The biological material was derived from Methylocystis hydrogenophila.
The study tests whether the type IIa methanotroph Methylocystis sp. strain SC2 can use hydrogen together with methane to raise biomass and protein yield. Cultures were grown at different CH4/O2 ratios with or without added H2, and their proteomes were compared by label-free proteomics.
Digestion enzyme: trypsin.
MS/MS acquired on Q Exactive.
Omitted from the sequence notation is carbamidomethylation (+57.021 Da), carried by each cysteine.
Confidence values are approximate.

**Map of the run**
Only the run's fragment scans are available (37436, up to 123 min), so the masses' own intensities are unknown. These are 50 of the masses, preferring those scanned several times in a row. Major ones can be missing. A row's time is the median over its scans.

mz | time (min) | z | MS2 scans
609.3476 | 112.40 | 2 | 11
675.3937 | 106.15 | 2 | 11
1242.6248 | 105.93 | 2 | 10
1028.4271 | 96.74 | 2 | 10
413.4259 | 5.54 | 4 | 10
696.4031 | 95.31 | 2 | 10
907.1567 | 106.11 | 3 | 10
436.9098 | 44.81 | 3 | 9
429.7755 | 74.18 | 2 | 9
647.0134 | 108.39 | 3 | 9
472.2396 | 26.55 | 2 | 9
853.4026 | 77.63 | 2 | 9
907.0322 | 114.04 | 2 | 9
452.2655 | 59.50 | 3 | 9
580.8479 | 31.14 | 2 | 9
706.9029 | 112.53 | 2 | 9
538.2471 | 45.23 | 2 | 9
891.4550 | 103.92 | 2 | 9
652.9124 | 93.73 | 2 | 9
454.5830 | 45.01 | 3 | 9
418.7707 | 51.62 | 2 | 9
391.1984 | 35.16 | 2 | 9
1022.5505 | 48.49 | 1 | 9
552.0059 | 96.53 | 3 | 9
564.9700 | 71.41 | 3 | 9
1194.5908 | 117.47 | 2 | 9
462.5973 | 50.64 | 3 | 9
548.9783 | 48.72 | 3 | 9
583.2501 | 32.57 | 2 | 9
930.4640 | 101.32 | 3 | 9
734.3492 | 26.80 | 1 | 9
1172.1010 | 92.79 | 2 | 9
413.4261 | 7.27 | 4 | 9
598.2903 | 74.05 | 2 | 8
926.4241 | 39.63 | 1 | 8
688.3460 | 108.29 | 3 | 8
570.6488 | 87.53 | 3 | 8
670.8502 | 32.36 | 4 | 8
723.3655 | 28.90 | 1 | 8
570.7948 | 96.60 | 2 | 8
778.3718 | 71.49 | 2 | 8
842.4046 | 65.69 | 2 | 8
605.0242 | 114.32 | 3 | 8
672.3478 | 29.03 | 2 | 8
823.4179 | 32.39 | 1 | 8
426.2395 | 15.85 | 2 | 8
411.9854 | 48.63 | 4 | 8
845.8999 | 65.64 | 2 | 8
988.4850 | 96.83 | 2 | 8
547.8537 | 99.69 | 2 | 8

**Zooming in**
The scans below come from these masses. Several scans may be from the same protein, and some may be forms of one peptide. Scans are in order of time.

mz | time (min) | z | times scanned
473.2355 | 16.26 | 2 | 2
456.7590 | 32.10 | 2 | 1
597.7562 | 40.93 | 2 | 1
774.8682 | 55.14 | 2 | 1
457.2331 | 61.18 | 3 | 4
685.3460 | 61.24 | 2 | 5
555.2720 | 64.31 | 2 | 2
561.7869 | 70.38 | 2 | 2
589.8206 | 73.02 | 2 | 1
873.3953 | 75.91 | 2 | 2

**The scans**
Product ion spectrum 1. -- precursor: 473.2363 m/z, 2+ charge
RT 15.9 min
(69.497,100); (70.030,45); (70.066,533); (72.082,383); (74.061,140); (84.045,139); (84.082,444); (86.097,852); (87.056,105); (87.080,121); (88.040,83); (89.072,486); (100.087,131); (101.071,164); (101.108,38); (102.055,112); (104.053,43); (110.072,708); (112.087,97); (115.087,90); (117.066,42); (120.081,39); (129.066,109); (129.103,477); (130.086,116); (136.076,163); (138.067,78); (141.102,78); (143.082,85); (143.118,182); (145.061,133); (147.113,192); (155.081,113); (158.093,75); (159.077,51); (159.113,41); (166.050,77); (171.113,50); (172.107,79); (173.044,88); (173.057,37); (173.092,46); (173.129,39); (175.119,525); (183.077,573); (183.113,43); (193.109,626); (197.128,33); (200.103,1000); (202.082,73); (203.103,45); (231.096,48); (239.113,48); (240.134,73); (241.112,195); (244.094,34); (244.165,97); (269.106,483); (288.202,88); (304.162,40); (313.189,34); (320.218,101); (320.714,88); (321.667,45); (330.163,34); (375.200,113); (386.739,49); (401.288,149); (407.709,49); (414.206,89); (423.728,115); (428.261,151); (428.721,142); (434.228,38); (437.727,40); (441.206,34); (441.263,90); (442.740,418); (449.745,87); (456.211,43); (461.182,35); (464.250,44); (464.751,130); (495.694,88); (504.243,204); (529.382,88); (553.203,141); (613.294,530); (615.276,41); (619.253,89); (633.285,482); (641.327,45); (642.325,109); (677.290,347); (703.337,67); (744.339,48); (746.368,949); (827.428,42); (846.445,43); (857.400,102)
Ion assignments: 175.12: y1, 304.16: y2, 375.20: y3, 504.24: y4, 633.29: y5, 746.37: y6, 200.10: b2, 313.19: b3, 158.09: y1-17, 615.28: y5-18, 857.40: y7-17, 183.08: b2-17, 172.11: a2, 84.05: E-18 immonium, 86.10: L/I immonium, 101.07: Q immonium, 102.06: E immonium, 112.09: R-17 immonium
Rank 1: AQIEEAER - 99%
Protein: Replicative DNA helicase (F7D13_00110, A0ABX6EF22, Methylocystis rosea)

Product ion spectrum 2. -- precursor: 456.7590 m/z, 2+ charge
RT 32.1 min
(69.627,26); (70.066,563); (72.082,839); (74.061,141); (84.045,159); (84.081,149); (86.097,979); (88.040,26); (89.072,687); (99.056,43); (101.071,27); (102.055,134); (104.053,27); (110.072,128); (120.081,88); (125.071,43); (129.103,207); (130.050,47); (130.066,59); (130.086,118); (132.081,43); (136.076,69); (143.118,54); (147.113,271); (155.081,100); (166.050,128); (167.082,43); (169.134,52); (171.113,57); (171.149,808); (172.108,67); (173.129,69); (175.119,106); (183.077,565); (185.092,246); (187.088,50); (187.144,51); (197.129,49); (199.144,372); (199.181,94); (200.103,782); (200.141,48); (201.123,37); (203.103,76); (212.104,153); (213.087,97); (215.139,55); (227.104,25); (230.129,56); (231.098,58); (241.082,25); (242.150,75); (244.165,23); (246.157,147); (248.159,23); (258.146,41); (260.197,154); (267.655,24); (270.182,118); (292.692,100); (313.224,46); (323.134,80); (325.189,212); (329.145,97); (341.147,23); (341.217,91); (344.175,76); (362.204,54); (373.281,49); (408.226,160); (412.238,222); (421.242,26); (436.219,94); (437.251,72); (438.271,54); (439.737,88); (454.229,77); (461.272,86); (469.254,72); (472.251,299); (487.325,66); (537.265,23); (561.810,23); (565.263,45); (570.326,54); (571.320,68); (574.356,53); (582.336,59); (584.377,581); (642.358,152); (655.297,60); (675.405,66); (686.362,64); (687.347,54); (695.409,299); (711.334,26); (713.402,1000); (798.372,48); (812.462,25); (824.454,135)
Ion assignments: 147.11: y1, 260.20: y2, 373.28: y3, 487.33: y4, 244.17: y4^2, 584.38: y5, 292.69: y5^2, 421.24: y7^2, 200.10: b2, 329.15: b3, 129.10: y1-18, 130.09: y1-17, 695.41: y6-18, 824.45: y7-17, 412.24: y7-18^2, 183.08: b2-17, 172.11: a2, 323.13: int. EPN-18, 325.19: int. PNI, 341.15: int. EPN, 341.22: int. NII, 438.27: int. PNII, 454.23: int. EPNI, 70.07: P immonium, 84.05: E-18 immonium, 84.08: K-17 immonium, 86.10: L/I immonium, 101.07: Q immonium, 102.06: E immonium
Rank 1: AQEPNIIK - 95%
Protein: Protease (EHO51_00630, A0A3G8M367, Methylocystis rosea)

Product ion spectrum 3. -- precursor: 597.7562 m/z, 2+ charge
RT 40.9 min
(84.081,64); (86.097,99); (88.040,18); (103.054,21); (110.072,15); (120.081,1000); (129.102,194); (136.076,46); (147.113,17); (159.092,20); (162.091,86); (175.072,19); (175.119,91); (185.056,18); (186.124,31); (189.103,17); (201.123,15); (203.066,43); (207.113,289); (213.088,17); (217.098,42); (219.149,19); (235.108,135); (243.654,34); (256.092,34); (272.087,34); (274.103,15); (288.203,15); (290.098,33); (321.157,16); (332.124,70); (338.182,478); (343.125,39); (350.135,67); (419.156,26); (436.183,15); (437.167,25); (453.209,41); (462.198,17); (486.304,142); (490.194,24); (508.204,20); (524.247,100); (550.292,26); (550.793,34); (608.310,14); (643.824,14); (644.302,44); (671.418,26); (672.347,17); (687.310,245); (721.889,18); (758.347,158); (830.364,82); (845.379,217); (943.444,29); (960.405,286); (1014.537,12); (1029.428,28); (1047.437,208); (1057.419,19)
Ion assignments: 175.12: y1, 338.18: y2, 453.21: y3, 524.25: y4, 687.31: y5, 758.35: y6, 845.38: y7, 960.41: y8, 1047.44: y9, 235.11: b2, 350.14: b3, 437.17: b4, 508.20: b5, 321.16: y2-17, 436.18: y3-17, 1029.43: y9-18, 217.10: b2-18, 332.12: b3-18, 419.16: b4-18, 490.19: b5-18, 207.11: a2, 175.07: int. SD-28, 185.06: int. SD-18, 203.07: int. SD, 256.09: int. DSA-18, 272.09: int. SDS-18, 274.10: int. DSA, 290.10: int. SDS, 88.04: D immonium, 120.08: F immonium, 136.08: Y immonium
Rank 1: FSDSAYADYR - 99%
Protein: Protease (EHO51_00630, A0A3G8M367, Methylocystis rosea)

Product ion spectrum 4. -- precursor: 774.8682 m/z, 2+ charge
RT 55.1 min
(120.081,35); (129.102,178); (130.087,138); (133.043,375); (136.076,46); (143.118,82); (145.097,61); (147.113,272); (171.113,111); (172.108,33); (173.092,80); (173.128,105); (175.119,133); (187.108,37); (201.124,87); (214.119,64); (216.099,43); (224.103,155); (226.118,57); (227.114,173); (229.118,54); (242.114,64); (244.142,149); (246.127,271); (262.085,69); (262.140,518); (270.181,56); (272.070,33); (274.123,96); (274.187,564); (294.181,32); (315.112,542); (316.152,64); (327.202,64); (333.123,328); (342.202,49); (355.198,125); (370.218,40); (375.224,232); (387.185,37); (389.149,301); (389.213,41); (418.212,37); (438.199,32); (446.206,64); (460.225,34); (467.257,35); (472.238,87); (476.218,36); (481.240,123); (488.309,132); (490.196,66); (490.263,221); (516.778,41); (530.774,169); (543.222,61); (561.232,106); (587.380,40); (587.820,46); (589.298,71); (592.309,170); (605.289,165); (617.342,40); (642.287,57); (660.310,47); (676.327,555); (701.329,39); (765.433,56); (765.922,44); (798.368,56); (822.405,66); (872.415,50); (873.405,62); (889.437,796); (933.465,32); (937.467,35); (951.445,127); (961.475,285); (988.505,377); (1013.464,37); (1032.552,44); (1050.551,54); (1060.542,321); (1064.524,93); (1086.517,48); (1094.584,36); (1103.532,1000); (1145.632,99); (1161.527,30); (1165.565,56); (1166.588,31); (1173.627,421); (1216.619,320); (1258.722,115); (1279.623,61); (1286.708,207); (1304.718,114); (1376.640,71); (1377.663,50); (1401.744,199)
Ion assignments: 175.12: y1, 274.19: y2, 389.21: y3, 490.26: y4, 605.29: y5, 676.33: y6, 889.44: y8, 988.51: y9, 1103.53: y10, 1216.62: y11, 1376.64: y12, 173.09: b2, 333.12: b3, 446.21: b4, 561.23: b5, 873.41: b8, 872.42: y8-17, 315.11: b3-18, 543.22: b5-18, 642.29: b6-18, 145.10: a2, 418.21: a4, 143.12: int. VA-28, 171.11: int. VA, 201.12: int. ID-28, 214.12: int. VN, 229.12: int. ID, 246.13: int. CI-28, 262.09: int. TC, 274.12: int. CI, 316.15: int. TDV, 387.19: int. VADT, 389.15: int. CID, 490.20: int. TCID, 133.04: C(cam) immonium
Rank 1: ATCIDVNVADTDVR - 99%
Protein: Protease (EHO51_00630, A0A3G8M367, Methylocystis rosea)

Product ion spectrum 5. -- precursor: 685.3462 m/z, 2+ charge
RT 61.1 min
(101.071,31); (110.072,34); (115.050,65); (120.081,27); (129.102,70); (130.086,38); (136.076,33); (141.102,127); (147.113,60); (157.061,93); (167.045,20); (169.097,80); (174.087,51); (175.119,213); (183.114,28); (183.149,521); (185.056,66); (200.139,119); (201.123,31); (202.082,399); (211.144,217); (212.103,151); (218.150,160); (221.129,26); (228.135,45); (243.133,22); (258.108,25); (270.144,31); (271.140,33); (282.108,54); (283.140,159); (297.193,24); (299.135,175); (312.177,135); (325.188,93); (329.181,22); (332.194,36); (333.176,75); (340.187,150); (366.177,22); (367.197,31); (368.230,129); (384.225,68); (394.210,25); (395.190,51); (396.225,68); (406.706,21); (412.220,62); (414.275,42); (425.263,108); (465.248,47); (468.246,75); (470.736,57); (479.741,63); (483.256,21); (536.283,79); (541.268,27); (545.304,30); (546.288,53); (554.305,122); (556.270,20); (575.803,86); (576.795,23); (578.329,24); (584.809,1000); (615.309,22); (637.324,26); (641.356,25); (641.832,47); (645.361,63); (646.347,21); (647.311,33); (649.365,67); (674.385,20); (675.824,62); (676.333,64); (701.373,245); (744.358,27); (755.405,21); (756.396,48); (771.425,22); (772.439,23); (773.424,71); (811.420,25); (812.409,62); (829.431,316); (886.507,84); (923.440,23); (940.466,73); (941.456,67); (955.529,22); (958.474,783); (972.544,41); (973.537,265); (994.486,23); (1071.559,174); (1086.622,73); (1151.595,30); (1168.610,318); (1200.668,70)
Ion assignments: 175.12: y1, 312.18: y2, 425.26: y3, 554.31: y4, 701.37: y5, 829.43: y6, 958.47: y7, 479.74: y7^2, 1071.56: y8, 536.28: y8^2, 1168.61: y9, 584.81: y9^2, 641.83: y10^2, 202.08: b2, 299.14: b3, 412.22: b4, 541.27: b5, 811.42: y6-18, 812.41: y6-17, 406.71: y6-17^2, 940.47: y7-18, 941.46: y7-17, 470.74: y7-18^2, 1151.60: y9-17, 575.80: y9-18^2, 185.06: b2-17, 282.11: b3-17, 394.21: b4-18, 395.19: b4-17, 174.09: a2, 271.14: a3, 384.23: a4, 183.15: int. PI-28, 211.14: int. PI, 212.10: int. NP, 243.13: int. IE, 258.11: int. EQ, 325.19: int. NPI, 340.19: int. PIE, 468.25: int. PIEQ, 744.36: int. PIEQFE, 101.07: Q immonium, 110.07: H immonium, 120.08: F immonium
Rank 1: SNPIEQFELHR - 99%
Protein: ATP synthase subunit a (atpB, A0A3G8M1F7, Methylocystis rosea)
Likely also present: APNISIQVNVNAK [z=2] - 147.11: y1, 169.10: b2, 218.15: y2, 283.14: b3, 332.19: y3, 396.23: b4, 483.26: b5, 545.30: y5, 972.54: y9

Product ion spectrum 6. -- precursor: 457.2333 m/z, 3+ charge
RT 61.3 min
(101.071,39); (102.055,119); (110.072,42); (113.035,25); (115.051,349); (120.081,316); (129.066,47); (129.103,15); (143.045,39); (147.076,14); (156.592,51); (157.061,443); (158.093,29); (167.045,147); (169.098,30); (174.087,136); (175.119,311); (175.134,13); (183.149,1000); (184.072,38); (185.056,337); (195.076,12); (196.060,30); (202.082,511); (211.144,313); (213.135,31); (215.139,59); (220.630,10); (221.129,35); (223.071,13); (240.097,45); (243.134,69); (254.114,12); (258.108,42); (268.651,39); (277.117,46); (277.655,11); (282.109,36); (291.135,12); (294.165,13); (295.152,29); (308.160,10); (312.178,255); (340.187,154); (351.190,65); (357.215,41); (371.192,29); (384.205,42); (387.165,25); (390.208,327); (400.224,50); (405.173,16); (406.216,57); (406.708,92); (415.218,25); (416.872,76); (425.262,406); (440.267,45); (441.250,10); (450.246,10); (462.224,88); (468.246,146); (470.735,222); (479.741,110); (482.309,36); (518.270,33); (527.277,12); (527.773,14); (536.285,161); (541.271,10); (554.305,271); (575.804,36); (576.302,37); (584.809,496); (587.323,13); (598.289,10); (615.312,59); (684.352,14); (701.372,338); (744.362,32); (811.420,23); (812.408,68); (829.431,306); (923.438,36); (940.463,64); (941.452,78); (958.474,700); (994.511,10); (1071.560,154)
Same neutral mass as scan 5, at another charge and at about the same time. Shared peaks include scan 5's y4, y5, y6, y7, y7^2, y8, y8^2 and y9^2.
Ion assignments: 175.12: y1, 312.18: y2, 156.59: y2^2, 425.26: y3, 213.14: y3^2, 554.31: y4, 277.66: y4^2, 701.37: y5, 351.19: y5^2, 829.43: y6, 415.22: y6^2, 958.47: y7, 479.74: y7^2, 1071.56: y8, 536.29: y8^2, 584.81: y9^2, 390.21: y9^3, 202.08: b2, 598.29: b10^2, 158.09: y1-17, 294.17: y2-18, 295.15: y2-17, 268.65: y4-18^2, 684.35: y5-17, 811.42: y6-18, 812.41: y6-17, 406.22: y6-18^2, 406.71: y6-17^2, 940.46: y7-18, 941.45: y7-17, 470.74: y7-18^2, 527.28: y8-18^2, 527.77: y8-17^2, 575.80: y9-18^2, 184.07: b2-18, 185.06: b2-17, 282.11: b3-17, 174.09: a2, 183.15: int. PI-28, 211.14: int. PI, 215.14: int. IE-28, 240.10: int. EQ-18, 243.13: int. IE, 258.11: int. EQ, 277.12: int. FE, 340.19: int. PIE, 371.19: int. IEQ, 468.25: int. PIEQ, 615.31: int. PIEQF, 101.07: Q immonium, 102.06: E immonium, 110.07: H immonium, 120.08: F immonium, 576.30: y9-18^2 iso1
Rank 1: SNPIEQFELHR - 99%
Protein: ATP synthase subunit a (atpB, A0A3G8M1F7, Methylocystis rosea)

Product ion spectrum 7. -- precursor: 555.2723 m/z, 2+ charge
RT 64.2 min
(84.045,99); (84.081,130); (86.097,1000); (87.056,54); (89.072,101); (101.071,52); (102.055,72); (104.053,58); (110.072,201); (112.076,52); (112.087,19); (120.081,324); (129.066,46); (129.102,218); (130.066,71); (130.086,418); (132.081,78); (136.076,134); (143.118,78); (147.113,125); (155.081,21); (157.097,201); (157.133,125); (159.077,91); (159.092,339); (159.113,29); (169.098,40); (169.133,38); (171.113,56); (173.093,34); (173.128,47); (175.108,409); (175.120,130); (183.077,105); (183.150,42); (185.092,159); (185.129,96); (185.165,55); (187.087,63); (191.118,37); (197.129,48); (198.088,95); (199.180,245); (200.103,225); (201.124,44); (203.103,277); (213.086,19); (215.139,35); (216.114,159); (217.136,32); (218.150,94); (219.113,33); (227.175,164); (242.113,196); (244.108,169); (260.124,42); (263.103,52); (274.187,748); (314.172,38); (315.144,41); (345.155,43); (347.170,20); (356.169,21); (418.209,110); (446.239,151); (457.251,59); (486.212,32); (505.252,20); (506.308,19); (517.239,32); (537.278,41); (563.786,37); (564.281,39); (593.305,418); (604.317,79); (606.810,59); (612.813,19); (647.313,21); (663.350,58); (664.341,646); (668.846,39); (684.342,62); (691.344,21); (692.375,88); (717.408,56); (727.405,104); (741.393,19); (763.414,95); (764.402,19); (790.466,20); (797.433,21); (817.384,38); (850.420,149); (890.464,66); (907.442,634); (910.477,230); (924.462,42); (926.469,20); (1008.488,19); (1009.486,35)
Ion assignments: 175.12: y1, 274.19: y2, 446.24: y4, 593.31: y5, 664.34: y6, 850.42: y7, 907.44: y8, 1008.49: y9, 203.10: b2, 260.12: b3, 517.24: b5, 647.31: y6-17, 185.09: b2-18, 242.11: b3-18, 175.11: a2, 315.14: int. GWA, 345.16: int. TGW, 112.09: R-17 immonium, 120.08: F immonium, 159.09: W immonium
Rank 1: TTGWAFGDVR - 99%
Protein: Protease (EHO51_00630, A0A3G8M367, Methylocystis rosea)
Likely also present: LAEIFAYQR [z=2] - 185.13: b2, 314.17: b3, 537.28: y4, 684.34: y5, 797.43: y6, 926.47: y7

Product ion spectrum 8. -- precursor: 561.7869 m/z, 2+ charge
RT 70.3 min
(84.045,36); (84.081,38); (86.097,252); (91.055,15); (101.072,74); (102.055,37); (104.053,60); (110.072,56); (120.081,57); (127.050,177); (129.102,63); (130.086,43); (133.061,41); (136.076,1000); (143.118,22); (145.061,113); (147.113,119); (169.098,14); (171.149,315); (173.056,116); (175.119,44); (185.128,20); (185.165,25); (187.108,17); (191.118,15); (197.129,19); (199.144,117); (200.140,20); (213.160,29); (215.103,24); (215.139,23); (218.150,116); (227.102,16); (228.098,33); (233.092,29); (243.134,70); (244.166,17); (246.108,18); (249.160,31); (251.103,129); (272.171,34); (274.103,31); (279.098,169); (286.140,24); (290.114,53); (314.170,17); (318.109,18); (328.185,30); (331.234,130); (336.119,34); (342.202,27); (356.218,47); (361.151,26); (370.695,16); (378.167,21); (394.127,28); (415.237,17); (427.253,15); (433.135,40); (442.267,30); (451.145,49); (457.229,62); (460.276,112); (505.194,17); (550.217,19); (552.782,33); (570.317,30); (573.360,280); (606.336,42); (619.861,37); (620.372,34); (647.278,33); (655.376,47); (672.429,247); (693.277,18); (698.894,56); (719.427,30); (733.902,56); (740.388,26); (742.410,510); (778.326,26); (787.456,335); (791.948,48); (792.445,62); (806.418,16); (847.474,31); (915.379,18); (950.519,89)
Ion assignments: none
Rank 1: unidentified

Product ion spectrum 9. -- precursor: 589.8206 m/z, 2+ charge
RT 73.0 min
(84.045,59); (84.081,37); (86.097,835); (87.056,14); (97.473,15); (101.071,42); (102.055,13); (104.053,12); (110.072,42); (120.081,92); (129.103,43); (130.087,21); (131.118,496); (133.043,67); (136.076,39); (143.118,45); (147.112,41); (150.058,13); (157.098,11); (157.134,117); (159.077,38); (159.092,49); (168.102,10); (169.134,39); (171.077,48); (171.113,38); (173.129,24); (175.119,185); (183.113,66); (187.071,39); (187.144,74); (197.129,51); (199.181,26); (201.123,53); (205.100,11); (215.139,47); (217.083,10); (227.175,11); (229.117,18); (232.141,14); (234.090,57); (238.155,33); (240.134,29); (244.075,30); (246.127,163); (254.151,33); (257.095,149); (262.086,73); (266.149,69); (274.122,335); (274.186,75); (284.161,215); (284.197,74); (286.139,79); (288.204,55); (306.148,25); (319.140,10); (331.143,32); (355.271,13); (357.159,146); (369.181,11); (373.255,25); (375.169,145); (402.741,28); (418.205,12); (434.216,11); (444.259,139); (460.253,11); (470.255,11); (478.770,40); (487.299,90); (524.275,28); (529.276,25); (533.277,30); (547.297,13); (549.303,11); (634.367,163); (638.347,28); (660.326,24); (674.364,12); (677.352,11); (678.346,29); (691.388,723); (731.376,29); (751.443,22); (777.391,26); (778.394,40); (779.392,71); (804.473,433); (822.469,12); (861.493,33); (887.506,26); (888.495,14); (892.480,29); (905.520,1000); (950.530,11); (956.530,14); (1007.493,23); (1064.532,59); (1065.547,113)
Ion assignments: 175.12: y1, 274.19: y2, 373.26: y3, 487.30: y4, 634.37: y5, 691.39: y6, 804.47: y7, 402.74: y7^2, 905.52: y8, 1065.55: y9, 533.28: y9^2, 274.12: b2, 375.17: b3, 674.36: y6-17, 887.51: y8-18, 888.50: y8-17, 444.26: y8-18^2, 524.28: y9-18^2, 357.16: b3-18, 246.13: a2, 143.12: int. LG-28, 171.11: int. LG, 187.14: int. TL-28, 197.13: int. TL-18, 215.14: int. TL, 234.09: int. CT-28, 244.08: int. CT-18, 262.09: int. CT, 319.14: int. GFN, 418.21: int. GFNV, 460.25: int. FNVV, 86.10: L/I immonium, 87.06: N immonium, 120.08: F immonium, 133.04: C(cam) immonium
Rank 1: LCTLGFNVVR - 99%
Protein: Protease (EHO51_00630, A0A3G8M367, Methylocystis rosea)

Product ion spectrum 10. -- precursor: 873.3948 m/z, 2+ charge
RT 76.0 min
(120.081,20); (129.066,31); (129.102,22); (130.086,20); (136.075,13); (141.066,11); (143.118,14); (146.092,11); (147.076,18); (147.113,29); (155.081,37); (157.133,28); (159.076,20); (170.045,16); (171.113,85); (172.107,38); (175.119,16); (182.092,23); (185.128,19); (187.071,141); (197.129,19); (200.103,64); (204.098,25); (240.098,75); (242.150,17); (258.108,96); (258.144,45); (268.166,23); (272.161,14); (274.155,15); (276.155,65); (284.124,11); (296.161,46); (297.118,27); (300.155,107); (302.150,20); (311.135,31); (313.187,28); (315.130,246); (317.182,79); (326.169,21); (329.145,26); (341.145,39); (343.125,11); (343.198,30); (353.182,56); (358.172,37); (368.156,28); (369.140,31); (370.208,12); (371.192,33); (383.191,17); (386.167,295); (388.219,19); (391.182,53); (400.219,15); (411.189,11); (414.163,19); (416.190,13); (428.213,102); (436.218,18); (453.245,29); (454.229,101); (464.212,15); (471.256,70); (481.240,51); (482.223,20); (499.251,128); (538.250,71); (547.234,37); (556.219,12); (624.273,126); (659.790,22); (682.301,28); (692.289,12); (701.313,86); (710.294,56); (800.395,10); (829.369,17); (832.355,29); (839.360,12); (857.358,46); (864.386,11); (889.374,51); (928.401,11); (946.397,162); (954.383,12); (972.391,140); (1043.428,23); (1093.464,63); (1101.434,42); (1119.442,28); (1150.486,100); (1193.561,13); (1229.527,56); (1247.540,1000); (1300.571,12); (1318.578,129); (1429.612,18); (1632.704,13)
Ion assignments: 147.11: y1, 276.16: y2, 391.18: y3, 538.25: y4, 701.31: y5, 832.36: y6, 889.37: y7, 946.40: y8, 1093.46: y9, 547.23: y9^2, 1150.49: y10, 1247.54: y11, 624.27: y11^2, 1318.58: y12, 659.79: y12^2, 1632.70: y15, 171.11: b2, 300.16: b3, 428.21: b4, 499.25: b5, 800.40: b8, 129.10: y1-18, 130.09: y1-17, 258.14: y2-18, 1229.53: y11-18, 1300.57: y12-18, 1429.61: y13-17, 411.19: b4-17, 481.24: b5-18, 482.22: b5-17, 143.12: a2, 272.16: a3, 400.22: a4, 471.26: a5, 864.39: parent-18^2, 155.08: int. PG, 159.08: int. GE-28, 172.11: int. QA-28, 187.07: int. GE, 200.10: int. QA, 240.10: int. EQ-18, 258.11: int. EQ, 297.12: int. GEQ-18, 302.15: int. PGF, 311.14: int. EQA-18, 315.13: int. GEQ, 329.15: int. EQA, 386.17: int. GEQA, 416.19: int. PGFGG, 120.08: F immonium, 136.08: Y immonium
Rank 1: IGEQAPGFGGMYFDEK - 99%
Protein: Protease (EHO51_00630, A0A3G8M367, Methylocystis rosea)

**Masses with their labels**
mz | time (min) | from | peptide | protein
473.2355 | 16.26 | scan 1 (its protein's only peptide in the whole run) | AQIEEAER | Replicative DNA helicase (A0ABX6EF22) (rests on one peptide)
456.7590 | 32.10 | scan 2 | AQEPNIIK | Protease (A0A3G8M367)
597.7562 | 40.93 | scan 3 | FSDSAYADYR | Protease (A0A3G8M367)
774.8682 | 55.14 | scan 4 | ATCIDVNVADTDVR | Protease (A0A3G8M367)
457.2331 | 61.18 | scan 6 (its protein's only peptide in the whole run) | SNPIEQFELHR | atpB (rests on one peptide)
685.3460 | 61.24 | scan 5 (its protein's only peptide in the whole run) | SNPIEQFELHR | atpB (rests on one peptide)
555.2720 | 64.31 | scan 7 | TTGWAFGDVR | Protease (A0A3G8M367)
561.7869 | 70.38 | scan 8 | not assigned | -
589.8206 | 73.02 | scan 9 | LCTLGFNVVR | Protease (A0A3G8M367)
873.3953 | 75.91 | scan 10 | IGEQAPGFGGMYFDEK | Protease (A0A3G8M367)

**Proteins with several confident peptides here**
- Scans 2, 3, 4, 7, 9 and 10: 6 peptides of Protease (EHO51_00630, A0A3G8M367, Methylocystis rosea). These scans cover residues 83-98, 147-154, 255-264, 324-333 and 381-404 of its 528 residues.